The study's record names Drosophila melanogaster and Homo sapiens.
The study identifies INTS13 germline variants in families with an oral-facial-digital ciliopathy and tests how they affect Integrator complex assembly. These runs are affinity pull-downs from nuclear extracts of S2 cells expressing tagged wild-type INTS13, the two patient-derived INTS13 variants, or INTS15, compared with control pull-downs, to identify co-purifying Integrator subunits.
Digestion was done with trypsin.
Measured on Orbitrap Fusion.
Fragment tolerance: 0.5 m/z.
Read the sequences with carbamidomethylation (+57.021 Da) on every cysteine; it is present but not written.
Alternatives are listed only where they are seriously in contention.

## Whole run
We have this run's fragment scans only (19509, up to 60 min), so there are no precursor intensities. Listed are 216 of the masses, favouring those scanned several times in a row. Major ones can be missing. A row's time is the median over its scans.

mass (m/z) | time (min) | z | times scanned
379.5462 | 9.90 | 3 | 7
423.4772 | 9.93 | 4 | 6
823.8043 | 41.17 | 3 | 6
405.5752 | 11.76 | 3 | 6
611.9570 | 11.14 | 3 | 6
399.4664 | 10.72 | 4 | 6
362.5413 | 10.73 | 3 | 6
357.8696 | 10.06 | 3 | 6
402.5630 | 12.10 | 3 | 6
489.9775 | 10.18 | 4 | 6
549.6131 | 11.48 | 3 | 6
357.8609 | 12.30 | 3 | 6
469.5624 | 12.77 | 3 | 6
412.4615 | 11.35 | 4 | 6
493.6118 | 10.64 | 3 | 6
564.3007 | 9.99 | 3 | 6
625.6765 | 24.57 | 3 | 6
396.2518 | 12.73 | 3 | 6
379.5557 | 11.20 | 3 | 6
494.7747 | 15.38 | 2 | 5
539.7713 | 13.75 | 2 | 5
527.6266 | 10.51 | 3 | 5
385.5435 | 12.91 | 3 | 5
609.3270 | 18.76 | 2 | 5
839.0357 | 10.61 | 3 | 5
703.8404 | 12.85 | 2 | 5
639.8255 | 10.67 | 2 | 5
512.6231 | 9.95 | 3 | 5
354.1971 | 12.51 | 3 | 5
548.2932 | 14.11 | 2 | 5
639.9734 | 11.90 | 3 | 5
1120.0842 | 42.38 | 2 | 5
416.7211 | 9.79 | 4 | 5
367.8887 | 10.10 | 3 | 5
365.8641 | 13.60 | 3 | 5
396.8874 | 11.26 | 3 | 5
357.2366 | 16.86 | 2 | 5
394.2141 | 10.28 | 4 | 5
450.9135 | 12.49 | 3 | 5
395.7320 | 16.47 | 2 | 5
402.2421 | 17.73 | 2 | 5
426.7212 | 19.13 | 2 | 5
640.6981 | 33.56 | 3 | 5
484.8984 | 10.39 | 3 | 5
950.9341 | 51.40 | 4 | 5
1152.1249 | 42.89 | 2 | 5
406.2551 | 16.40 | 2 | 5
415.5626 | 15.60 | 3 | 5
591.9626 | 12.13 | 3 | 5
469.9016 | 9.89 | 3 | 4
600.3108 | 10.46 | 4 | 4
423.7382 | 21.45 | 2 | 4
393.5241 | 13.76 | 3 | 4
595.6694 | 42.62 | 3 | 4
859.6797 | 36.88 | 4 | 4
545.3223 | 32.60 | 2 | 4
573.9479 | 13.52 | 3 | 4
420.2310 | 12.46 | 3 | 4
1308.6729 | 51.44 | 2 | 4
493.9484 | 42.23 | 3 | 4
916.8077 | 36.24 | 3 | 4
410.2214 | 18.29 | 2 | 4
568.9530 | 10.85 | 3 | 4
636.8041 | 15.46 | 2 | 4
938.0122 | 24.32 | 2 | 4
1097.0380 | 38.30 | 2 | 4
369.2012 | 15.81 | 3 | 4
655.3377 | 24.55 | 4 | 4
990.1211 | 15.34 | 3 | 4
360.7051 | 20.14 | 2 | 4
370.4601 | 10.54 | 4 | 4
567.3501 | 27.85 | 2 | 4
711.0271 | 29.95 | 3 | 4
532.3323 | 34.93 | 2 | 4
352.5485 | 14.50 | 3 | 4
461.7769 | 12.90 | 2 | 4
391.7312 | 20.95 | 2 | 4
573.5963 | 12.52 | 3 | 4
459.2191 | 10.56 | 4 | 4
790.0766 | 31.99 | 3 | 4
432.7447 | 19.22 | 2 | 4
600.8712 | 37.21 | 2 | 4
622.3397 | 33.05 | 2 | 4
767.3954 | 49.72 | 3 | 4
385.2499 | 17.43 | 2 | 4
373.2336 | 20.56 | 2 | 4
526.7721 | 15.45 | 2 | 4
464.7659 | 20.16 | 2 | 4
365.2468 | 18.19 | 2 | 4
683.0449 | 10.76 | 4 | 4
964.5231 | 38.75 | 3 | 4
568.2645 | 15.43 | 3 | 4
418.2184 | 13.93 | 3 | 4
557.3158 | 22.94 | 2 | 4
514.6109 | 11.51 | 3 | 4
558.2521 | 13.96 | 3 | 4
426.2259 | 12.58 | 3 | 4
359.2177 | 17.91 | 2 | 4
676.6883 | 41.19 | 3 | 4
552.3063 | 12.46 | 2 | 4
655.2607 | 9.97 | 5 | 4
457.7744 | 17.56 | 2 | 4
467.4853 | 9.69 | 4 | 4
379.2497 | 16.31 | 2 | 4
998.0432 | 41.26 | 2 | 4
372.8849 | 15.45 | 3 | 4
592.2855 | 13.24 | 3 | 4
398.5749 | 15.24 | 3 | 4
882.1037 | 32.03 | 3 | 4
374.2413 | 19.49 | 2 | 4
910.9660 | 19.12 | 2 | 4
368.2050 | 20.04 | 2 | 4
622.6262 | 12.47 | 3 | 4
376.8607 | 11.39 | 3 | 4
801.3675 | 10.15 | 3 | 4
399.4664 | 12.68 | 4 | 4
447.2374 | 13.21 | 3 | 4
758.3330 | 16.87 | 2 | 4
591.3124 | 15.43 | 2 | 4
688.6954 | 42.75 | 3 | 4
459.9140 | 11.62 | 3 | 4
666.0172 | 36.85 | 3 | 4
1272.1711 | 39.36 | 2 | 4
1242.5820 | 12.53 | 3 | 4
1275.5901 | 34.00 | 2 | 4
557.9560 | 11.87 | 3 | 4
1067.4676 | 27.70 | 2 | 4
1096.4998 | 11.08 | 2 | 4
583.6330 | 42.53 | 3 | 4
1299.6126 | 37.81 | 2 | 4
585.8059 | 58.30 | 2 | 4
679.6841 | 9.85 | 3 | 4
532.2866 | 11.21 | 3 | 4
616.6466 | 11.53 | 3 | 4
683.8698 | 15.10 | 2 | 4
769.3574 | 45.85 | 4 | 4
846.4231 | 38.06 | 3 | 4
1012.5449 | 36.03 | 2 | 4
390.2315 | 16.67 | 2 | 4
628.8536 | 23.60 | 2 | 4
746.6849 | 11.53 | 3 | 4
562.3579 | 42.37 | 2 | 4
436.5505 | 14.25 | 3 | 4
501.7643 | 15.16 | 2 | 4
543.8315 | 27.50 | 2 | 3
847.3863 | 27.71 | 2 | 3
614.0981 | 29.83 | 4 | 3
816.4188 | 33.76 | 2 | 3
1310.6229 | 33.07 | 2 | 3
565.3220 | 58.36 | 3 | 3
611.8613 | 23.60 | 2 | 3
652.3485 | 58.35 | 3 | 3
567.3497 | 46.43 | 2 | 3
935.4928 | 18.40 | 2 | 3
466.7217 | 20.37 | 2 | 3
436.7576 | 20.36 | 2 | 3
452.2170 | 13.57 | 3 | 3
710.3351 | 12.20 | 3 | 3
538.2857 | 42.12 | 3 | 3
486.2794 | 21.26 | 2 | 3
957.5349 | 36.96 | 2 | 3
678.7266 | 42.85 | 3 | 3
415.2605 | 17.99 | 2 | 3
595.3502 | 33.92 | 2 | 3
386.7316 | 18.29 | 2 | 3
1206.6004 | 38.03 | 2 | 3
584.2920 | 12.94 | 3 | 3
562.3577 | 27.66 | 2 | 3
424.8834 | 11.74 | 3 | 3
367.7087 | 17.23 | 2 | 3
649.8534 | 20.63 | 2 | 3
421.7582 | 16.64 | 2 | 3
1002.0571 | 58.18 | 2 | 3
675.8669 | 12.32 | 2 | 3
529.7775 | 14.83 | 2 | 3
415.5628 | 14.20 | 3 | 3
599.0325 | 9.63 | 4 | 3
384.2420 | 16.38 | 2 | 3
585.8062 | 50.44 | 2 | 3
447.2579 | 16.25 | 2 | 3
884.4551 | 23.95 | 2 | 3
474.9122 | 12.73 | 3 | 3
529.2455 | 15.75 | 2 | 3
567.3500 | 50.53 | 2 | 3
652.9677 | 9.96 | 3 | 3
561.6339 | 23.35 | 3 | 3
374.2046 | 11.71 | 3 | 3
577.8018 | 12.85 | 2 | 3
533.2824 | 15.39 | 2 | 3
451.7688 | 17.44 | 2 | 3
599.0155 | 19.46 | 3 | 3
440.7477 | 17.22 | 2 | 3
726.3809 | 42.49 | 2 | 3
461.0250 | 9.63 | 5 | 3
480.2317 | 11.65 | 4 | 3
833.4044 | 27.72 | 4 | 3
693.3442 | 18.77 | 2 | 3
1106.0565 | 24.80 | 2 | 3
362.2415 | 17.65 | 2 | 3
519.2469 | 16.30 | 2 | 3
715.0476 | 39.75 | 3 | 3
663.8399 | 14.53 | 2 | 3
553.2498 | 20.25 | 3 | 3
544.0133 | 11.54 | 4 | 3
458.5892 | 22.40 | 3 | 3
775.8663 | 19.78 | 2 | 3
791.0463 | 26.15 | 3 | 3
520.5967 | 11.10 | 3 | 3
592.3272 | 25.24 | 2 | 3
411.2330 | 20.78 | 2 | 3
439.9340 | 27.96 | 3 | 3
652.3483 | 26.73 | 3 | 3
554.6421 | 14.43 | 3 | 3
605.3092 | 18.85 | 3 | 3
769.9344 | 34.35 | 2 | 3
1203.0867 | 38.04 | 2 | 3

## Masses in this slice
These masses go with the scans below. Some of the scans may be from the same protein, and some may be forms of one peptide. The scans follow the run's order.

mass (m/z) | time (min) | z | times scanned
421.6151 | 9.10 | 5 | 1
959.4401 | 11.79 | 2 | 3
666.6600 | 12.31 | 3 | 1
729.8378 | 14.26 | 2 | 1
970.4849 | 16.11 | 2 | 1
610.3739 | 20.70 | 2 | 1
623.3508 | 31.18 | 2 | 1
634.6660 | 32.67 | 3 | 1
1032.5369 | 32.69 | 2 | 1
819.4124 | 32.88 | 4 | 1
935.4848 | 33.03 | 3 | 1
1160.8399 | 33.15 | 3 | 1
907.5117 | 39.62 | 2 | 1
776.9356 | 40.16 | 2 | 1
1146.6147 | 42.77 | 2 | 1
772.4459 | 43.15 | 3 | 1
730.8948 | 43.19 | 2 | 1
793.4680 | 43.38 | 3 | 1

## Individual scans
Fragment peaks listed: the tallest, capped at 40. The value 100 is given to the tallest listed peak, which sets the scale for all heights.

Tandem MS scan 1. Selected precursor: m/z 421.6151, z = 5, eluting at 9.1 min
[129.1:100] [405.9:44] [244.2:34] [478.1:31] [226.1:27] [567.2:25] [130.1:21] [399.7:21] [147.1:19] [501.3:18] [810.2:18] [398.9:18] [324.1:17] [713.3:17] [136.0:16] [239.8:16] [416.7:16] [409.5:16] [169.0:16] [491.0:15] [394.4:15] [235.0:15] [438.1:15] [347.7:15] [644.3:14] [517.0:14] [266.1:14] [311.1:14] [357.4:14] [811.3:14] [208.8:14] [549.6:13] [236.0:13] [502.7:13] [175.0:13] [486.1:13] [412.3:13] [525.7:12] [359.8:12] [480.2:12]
Interpretation: VPPHKEEPGAHDPPKDEPK
Chance of being right: 90%
From: Jumonji, AT rich interactive domain protein 2 (Jarid2, Q9VT00, Drosophila melanogaster)
Interpreted peaks: y1-H2O = 129.1; y1 = 147.1; a2 = 169.0; y2-H2O = 226.1; y2 = 244.2; a3 = 266.1; y6²⁺ = 357.4; y7²⁺ = 405.9; b7²⁺ = 409.5; b9²⁺ = 486.1; y10²⁺ = 567.2; y12²⁺ = 644.3; y6 = 713.3; y7 = 810.2

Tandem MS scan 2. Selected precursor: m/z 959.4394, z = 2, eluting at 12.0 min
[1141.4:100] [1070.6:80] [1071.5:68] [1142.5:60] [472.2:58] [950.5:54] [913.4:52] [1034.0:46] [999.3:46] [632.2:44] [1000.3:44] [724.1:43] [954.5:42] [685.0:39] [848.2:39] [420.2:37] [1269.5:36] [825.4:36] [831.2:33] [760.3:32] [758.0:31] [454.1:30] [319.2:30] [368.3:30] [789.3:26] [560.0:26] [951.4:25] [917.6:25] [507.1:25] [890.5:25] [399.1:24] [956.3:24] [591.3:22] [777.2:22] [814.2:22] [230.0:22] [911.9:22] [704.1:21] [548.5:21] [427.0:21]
Interpretation: FGNTSAAQAASSSGSSSTTAK
Chance of being right: 90%
From: Hat-trick, isoform D (htk, Q9VWP5, Drosophila melanogaster)
Interpreted peaks: y3 or b3 = 319.2; y4 or b4 = 420.2; b5 or y5 = 507.1; b6-H2O = 560.0; b7-NH3 = 632.2; b8-NH3 = 760.3; b8 = 777.2; y9 = 825.4; b9-NH3 = 831.2; b9 = 848.2; parent-H2O²⁺ = 950.5; y11 = 999.3; y12 = 1070.6; y12 M+1 = 1071.5; y13 = 1141.4; y13 M+1 = 1142.5; y14 = 1269.5

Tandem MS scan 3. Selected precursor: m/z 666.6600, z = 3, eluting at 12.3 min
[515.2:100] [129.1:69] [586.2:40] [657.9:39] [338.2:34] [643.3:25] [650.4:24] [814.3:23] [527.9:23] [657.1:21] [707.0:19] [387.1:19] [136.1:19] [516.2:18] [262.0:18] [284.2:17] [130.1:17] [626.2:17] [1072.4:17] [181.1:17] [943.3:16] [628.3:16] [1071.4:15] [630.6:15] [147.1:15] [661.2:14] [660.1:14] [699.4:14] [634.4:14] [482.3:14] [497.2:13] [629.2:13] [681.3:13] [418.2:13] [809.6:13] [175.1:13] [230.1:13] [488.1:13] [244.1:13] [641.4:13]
Interpretation: KKAEDAPADEEDLAPPSSK
Chance of being right: 99%
From: Jumonji, AT rich interactive domain protein 2 (Jarid2, Q9VT00, Drosophila melanogaster)
Interpreted peaks: b2²⁺ or y1-H2O = 129.1; y1 = 147.1; y4 = 418.2; y5-H2O = 497.2; y5 = 515.2; y5 M+1 = 516.2; y6 = 586.2; b6-NH3 = 626.2; b12-H2O²⁺ = 641.4; b6 = 643.3; b12²⁺ = 650.4; y7-H2O = 681.3; y7 = 699.4; b13²⁺ = 707.0; y8 = 814.3; y9 = 943.3; y10 = 1072.4

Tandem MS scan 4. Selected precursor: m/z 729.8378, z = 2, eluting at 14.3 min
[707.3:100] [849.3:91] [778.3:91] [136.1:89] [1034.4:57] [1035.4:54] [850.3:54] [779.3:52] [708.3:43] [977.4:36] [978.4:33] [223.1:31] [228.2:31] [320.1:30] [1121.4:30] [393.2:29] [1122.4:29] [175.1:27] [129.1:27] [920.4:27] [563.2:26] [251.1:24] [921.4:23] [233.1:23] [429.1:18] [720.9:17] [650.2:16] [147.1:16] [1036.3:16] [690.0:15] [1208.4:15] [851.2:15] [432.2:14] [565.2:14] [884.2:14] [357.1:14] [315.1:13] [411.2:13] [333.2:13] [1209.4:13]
Interpretation: YSSSGGAAAGSGISMR
Chance of being right: 99%
From: Hat-trick, isoform D (htk, Q9VWP5, Drosophila melanogaster)
Interpreted peaks: y1 = 175.1; a2 = 223.1; b2-H2O = 233.1; b2 = 251.1; b3-H2O = 320.1; y3 = 393.2; y5 = 563.2; y6 = 650.2; y7 = 707.3; y7 M+1 = 708.3; parent-H2O²⁺ = 720.9; y8 = 778.3; y8 M+1 = 779.3; y9 = 849.3; y9 M+1 = 850.3; y10 = 920.4; y11 = 977.4; y12 = 1034.4; y13 = 1121.4; y14 = 1208.4; y14 M+1 = 1209.4

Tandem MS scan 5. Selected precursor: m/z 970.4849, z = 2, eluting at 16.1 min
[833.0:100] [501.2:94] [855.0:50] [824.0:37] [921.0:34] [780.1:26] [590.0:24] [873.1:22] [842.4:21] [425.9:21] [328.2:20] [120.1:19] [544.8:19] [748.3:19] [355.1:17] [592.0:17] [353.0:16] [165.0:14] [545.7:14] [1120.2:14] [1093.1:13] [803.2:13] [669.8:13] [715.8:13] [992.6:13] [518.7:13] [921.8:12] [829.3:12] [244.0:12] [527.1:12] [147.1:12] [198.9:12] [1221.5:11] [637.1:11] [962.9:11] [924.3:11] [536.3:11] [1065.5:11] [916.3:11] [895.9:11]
Interpretation: FQPTSGTTATTVGTPSSATK
Chance of being right: 90%
From: Jumonji, AT rich interactive domain protein 2 (Jarid2, Q9VT00, Drosophila melanogaster)
Interpreted peaks: b3-H2O = 355.1; y6 = 590.0; y8 = 748.3; b8-NH3 = 803.2; y18-H2O²⁺ = 824.0; y9-H2O = 829.3; y18²⁺ = 833.0; b9-H2O = 873.1; b11 = 1093.1; y12 = 1120.2; y13 = 1221.5

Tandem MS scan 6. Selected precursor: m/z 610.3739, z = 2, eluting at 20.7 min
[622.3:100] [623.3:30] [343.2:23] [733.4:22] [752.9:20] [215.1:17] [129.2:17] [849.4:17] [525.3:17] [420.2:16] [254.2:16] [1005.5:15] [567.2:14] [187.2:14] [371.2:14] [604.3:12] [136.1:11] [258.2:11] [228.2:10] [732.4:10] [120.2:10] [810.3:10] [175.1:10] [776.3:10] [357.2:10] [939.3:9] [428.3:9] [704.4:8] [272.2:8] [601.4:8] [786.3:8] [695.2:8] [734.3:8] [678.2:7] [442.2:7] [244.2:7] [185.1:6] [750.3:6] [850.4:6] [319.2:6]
Interpretation: LTGVVQPPPLAK
Chance of being right: 99%
From: Hat-trick, isoform D (htk, Q9VWP5, Drosophila melanogaster)
Interpreted peaks: y1-H2O = 129.2; a2 = 187.2; b2 = 215.1; a3 = 244.2; b3-H2O = 254.2; b3 = 272.2; a4 = 343.2; b4 = 371.2; y4 = 428.3; a5 = 442.2; y5 = 525.3; parent-H2O²⁺ = 601.4; y6-H2O = 604.3; y6 = 622.3; y6 M+1 = 623.3; b7-NH3 = 678.2; b7 = 695.2; y7-H2O = 732.4; y7-NH3 = 733.4; y7-NH3 M+1 = 734.3; y7 = 750.3; y8 = 849.4; y8 M+1 = 850.4; y10 = 1005.5

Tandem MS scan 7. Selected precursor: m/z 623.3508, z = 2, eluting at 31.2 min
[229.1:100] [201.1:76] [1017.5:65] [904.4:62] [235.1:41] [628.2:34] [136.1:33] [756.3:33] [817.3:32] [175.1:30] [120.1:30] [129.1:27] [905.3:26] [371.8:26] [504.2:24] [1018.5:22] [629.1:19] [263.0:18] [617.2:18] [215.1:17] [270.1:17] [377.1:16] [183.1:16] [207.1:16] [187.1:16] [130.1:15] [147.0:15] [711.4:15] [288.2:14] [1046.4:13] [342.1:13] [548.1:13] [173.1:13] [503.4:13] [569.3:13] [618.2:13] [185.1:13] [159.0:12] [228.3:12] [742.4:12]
Interpretation: VEISSILDELK
Chance of being right: 99%
From: XPG variant (mus201, Q4U2Q2, Drosophila melanogaster)
Interpreted peaks: y1-H2O = 129.1; y1 = 147.0; a2 = 201.1; b2 = 229.1; b3 = 342.1; y4 = 504.2; y5 = 617.2; b7 = 742.4; y7 = 817.3; y8 = 904.4; y8 M+1 = 905.3; y9 = 1017.5; y9 M+1 = 1018.5

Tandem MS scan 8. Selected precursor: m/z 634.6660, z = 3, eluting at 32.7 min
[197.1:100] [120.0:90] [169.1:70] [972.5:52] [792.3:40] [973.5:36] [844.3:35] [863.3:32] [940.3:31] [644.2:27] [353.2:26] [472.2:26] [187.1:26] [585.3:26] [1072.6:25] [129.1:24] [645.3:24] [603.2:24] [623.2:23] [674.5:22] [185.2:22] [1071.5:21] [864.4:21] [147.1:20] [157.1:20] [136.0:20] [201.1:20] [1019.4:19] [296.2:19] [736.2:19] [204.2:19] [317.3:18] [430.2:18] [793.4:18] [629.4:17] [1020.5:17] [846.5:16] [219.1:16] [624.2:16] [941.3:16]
Interpretation: ENHGANIFGVAFNTLLGK
Chance of being right: 99%
From: Polycomb protein esc (esc, Q24338, Drosophila melanogaster)
Interpreted peaks: immonium F = 120.0; y1-H2O = 129.1; y1 = 147.1; y2 = 204.2; y4 = 430.2; b6 = 623.2; b12²⁺ = 629.4; y6 = 645.3; b7 = 736.2; y7 = 792.3; y8 = 863.3; y8 M+1 = 864.4; b9 = 940.3; b9 M+1 = 941.3; y10 = 1019.4

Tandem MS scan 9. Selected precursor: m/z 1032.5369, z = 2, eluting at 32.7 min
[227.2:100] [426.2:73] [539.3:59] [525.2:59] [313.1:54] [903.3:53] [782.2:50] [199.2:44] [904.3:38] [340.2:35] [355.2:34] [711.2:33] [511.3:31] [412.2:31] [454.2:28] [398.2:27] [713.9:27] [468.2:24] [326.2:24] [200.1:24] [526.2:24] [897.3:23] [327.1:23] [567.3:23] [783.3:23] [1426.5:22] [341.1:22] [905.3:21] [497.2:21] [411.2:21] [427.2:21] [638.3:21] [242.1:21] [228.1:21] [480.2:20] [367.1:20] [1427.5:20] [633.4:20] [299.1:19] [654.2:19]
Interpretation: ILLAGAVGPFDLDAGSYEQK
Chance of being right: 99%
From: Hat-trick, isoform D (htk, Q9VWP5, Drosophila melanogaster)
Interpreted peaks: a2 = 199.2; b2 = 227.2; b3 = 340.2; b4 = 411.2; b5 = 468.2; a6 = 511.3; b6 = 539.3; y4 = 567.3; b7 = 638.3; y5 = 654.2; y6 = 711.2; y13²⁺ = 713.9; y7 = 782.2; y7 M+1 = 783.3; y8 = 897.3; y13 = 1426.5; y13 M+1 = 1427.5

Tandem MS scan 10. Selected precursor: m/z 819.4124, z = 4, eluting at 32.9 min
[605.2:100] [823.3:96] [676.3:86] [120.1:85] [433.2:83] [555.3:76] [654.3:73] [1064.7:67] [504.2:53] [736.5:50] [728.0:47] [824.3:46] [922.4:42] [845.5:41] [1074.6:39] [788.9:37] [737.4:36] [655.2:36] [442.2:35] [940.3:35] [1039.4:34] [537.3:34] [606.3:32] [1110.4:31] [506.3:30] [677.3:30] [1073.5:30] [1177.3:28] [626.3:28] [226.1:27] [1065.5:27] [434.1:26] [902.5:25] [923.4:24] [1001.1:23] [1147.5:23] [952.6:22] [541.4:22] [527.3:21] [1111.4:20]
Interpretation: ENHGANIFGVAFNTLLGKDEPQVFATAGSNR
Chance of being right: 99%
From: Polycomb protein esc (esc, Q24338, Drosophila melanogaster)
Interpreted peaks: immonium F = 120.1; b2-H2O = 226.1; y4 = 433.2; y4 M+1 = 434.1; b8²⁺ = 442.2; y5 = 504.2; y6 = 605.2; y6 M+1 = 606.3; y7 = 676.3; y7 M+1 = 677.3; y15²⁺ = 788.9; y8 = 823.3; y8 M+1 = 824.3; y16²⁺ = 845.5; y9 = 922.4; y9 M+1 = 923.4; b9 = 940.3; y18²⁺ = 952.6; b10 = 1039.4; b20²⁺ = 1064.7; b11 = 1110.4; b11 M+1 = 1111.4; y11 = 1147.5; b22²⁺ = 1177.3

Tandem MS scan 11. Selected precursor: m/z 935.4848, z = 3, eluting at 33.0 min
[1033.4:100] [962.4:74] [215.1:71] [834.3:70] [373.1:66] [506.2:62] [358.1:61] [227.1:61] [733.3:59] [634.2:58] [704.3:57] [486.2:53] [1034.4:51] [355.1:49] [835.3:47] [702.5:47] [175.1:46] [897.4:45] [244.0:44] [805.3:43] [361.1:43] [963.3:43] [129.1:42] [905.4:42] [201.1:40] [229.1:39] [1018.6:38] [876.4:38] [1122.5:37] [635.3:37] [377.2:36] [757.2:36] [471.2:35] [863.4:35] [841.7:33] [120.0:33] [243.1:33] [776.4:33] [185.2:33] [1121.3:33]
Interpretation: KSPSFNLNITALNEELAQTVQETTR
Chance of being right: 90%
From: Hat-trick, isoform D (htk, Q9VWP5, Drosophila melanogaster)
Interpreted peaks: immonium F = 120.0; y1 = 175.1; y3 = 377.2; y4 = 506.2; y5 = 634.2; y6 = 733.3; y7 = 834.3; y7 M+1 = 835.3; y8 = 962.4; y8 M+1 = 963.3; y9 = 1033.4; y9 M+1 = 1034.4

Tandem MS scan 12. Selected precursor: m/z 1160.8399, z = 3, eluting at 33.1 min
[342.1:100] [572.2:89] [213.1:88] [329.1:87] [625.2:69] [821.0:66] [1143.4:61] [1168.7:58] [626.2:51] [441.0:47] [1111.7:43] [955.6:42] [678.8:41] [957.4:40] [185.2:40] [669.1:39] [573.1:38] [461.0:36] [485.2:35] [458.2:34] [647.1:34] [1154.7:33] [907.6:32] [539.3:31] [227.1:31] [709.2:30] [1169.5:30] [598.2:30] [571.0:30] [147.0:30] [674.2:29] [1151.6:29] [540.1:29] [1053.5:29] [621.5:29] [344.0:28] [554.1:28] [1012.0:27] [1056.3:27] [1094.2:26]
Interpretation: QGGMQLLHCYADPDPDEVFYTCAWSYDLK with an M+1 precursor
Chance of being right: 25%
Alternatives: something else - 75%
From: Polycomb protein esc (esc, Q24338, Drosophila melanogaster), if the peptide is right
Interpreted peaks: y1 = 147.0; y9²⁺ = 572.2; b11-H2O²⁺ = 621.5; y5 = 625.2; y17²⁺ = 1053.5; y9 = 1143.4; parent-H2O³⁺ = 1154.7

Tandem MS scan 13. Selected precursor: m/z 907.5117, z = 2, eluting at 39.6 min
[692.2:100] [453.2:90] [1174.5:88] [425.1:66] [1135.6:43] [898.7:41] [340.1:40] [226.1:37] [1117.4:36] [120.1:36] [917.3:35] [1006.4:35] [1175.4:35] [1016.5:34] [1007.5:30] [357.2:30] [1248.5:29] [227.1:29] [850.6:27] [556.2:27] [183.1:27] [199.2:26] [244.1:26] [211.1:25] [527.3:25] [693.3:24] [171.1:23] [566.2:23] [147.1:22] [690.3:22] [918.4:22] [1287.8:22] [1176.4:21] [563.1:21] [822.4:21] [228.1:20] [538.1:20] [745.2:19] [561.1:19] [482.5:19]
Interpretation: LPLELLENSLPGIFMK
Chance of being right: 98%
From: Uncharacterized protein (Dmel\CG4554, Q9W246, Drosophila melanogaster)
Interpreted peaks: immonium F = 120.1; y1 = 147.1; a2 = 183.1; b2 = 211.1; y3 = 425.1; b4 = 453.2; y4 = 538.1; b5 = 566.2; y6 = 692.2; y6 M+1 = 693.3; parent-H2O²⁺ = 898.7; y9 = 1006.4; y10 = 1135.6; y11 = 1248.5

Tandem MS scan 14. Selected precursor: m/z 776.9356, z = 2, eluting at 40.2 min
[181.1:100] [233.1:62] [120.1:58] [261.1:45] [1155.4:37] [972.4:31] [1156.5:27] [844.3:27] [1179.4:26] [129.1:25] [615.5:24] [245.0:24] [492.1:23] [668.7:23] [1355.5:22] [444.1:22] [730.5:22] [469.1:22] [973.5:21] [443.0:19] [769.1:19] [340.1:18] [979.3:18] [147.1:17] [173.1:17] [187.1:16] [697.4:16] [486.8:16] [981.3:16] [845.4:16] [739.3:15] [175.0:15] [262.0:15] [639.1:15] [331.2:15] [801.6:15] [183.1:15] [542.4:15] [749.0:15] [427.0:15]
Interpretation: FLLSLLNLFSEEK
Chance of being right: 99%
From: Protein VAC14 homolog (CG5608, Q8T989, Drosophila melanogaster)
Interpreted peaks: y1-H2O = 129.1; y1 = 147.1; a2 = 233.1; b2 = 261.1; b4-H2O = 443.0; y4 = 492.1; y5 = 639.1; b7 = 801.6; y8 = 979.3; y10 = 1179.4

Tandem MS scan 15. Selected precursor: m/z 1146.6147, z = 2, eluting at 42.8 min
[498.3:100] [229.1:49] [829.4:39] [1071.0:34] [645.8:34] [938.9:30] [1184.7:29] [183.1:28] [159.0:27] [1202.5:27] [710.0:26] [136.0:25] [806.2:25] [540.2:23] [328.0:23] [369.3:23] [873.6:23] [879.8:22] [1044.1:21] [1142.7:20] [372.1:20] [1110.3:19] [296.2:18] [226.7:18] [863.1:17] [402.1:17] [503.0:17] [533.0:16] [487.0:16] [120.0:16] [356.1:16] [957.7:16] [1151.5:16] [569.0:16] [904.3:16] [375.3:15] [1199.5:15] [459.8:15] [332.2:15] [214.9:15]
Interpretation: DIVTESSQTFNLQAFIPLLR
Chance of being right: 90%
From: Protein VAC14 homolog (CG5608, Q8T989, Drosophila melanogaster)
Interpreted peaks: immonium F = 120.0; b2 = 229.1; b3 = 328.0; y4 = 498.3; b5-H2O = 540.2; y7 = 829.4; y8 = 957.7; y9 = 1071.0; y10 = 1184.7

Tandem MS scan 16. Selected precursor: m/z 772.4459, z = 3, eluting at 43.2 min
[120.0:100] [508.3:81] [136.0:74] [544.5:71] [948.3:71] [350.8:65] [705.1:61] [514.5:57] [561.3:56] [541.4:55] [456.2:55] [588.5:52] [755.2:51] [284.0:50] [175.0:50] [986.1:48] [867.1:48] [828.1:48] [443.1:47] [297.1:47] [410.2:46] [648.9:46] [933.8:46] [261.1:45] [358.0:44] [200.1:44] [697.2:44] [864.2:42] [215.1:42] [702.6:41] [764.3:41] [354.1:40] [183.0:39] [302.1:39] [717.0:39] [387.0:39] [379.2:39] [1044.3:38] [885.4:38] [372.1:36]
Interpretation: LSTATNLSQQPLLELLYVLAK
Chance of being right: 90%
From: Uncharacterized protein (Dmel\CG4554, Q9W246, Drosophila melanogaster)
Interpreted peaks: immonium Y = 136.0; y2-H2O = 200.1; b3 = 302.1; y13²⁺ = 764.3; y8 = 948.3

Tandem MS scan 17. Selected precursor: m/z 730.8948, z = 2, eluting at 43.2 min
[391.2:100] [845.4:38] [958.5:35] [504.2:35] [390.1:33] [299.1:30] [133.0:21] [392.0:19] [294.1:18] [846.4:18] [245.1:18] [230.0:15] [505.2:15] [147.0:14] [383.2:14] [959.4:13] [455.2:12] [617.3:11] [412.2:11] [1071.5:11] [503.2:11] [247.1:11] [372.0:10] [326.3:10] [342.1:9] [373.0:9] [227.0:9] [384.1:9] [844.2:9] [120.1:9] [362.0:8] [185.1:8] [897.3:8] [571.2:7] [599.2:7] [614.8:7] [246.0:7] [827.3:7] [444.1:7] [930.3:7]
Interpretation: DNCLLDLLLPFK
Chance of being right: 99%
From: Uncharacterized protein (Dmel\CG4554, Q9W246, Drosophila melanogaster)
Interpreted peaks: immonium F = 120.1; y1 = 147.0; b2 = 230.0; y2 = 294.1; a3 = 362.0; b3-H2O = 372.0; b3 = 390.1; y3 = 391.2; y3 M+1 = 392.0; b4 = 503.2; y4 = 504.2; y4 M+1 = 505.2; b5-NH3 = 599.2; y5 = 617.3; b7-NH3 = 827.3; b7 = 844.2; y7 = 845.4; y7 M+1 = 846.4; y8 = 958.5; y8 M+1 = 959.4; y9 = 1071.5

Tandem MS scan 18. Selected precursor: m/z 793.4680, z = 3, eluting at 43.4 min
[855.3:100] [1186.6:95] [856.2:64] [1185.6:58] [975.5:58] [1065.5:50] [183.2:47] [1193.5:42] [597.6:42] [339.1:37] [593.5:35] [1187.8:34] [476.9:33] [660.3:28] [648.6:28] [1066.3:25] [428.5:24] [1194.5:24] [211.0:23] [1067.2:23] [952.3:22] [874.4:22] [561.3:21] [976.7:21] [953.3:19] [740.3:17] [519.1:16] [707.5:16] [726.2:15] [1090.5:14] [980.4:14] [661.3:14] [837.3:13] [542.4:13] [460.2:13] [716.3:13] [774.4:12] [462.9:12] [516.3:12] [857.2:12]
Interpretation: LLDRELDPLQPLTTLVTSLLK
Chance of being right: 99%
From: Uncharacterized protein (Dmel\CG4554, Q9W246, Drosophila melanogaster)
Interpreted peaks: y4 = 460.2; b8²⁺ = 476.9; y5 = 561.3; y11²⁺ = 593.5; b10²⁺ = 597.6; y6 = 660.3; y6 M+1 = 661.3; b6 = 740.3; b7-H2O = 837.3; b7 = 855.3; b7 M+1 = 856.2; y8 = 874.4; b8 = 952.3; y9 = 975.5; y9 M+1 = 976.7; b9 = 1065.5; b9 M+1 = 1066.3; y11 = 1185.6; b10 = 1193.5; b10 M+1 = 1194.5

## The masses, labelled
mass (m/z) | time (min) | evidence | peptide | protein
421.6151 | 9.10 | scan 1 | VPPHKEEPGAHDPPKDEPK | Jarid2
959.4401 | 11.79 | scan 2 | FGNTSAAQAASSSGSSSTTAK | htk
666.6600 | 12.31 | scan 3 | KKAEDAPADEEDLAPPSSK | Jarid2
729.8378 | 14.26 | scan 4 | YSSSGGAAAGSGISMR | htk
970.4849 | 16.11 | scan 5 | FQPTSGTTATTVGTPSSATK | Jarid2
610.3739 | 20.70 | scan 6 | LTGVVQPPPLAK | htk
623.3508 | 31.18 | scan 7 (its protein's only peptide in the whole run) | VEISSILDELK | mus201 (rests on one peptide)
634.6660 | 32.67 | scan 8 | ENHGANIFGVAFNTLLGK | esc
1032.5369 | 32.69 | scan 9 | ILLAGAVGPFDLDAGSYEQK | htk
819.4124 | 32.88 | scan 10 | ENHGANIFGVAFNTLLGKDEPQVFATAGSNR | esc
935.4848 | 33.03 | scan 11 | KSPSFNLNITALNEELAQTVQETTR | htk
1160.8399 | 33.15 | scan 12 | QGGMQLLHCYADPDPDEVFYTCAWSYDLK with an M+1 precursor (only a guess) | esc, if the peptide is right
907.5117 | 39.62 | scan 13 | LPLELLENSLPGIFMK | Uncharacterized protein (Q9W246)
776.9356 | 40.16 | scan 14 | FLLSLLNLFSEEK | Protein VAC14 homolog (Q8T989)
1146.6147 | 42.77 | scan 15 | DIVTESSQTFNLQAFIPLLR | Protein VAC14 homolog (Q8T989)
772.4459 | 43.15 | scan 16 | LSTATNLSQQPLLELLYVLAK | Uncharacterized protein (Q9W246)
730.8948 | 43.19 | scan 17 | DNCLLDLLLPFK | Uncharacterized protein (Q9W246)
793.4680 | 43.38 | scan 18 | LLDRELDPLQPLTTLVTSLLK | Uncharacterized protein (Q9W246)

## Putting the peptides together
- Scans 1, 3 and 5: 3 peptides of Jumonji, AT rich interactive domain protein 2 (Jarid2, Q9VT00, Drosophila melanogaster). These scans cover residues 384-402, 569-587 and 1034-1053 of its 2351 residues.
- Scans 2, 4, 6, 9 and 11: 5 peptides of Hat-trick, isoform D (htk, Q9VWP5, Drosophila melanogaster). These scans cover residues 1177-1197, 1335-1350, 1568-1592, 1712-1731 and 1990-2001 of its 2486 residues.
- Scans 8 and 10: 2 peptides of Polycomb protein esc (esc, Q24338, Drosophila melanogaster). These scans cover residues 70-100 of its 425 residues. Scan 12 may belong here too.
- Scans 13, 16, 17 and 18: 4 peptides of Uncharacterized protein (Dmel\CG4554, Q9W246, Drosophila melanogaster). These scans cover residues 99-119, 345-365, 1747-1762 and 1888-1899 of its 2733 residues.
- Scans 14 and 15: 2 peptides of Protein VAC14 homolog (CG5608, Q8T989, Drosophila melanogaster). These scans cover residues 161-180 and 437-449 of its 687 residues.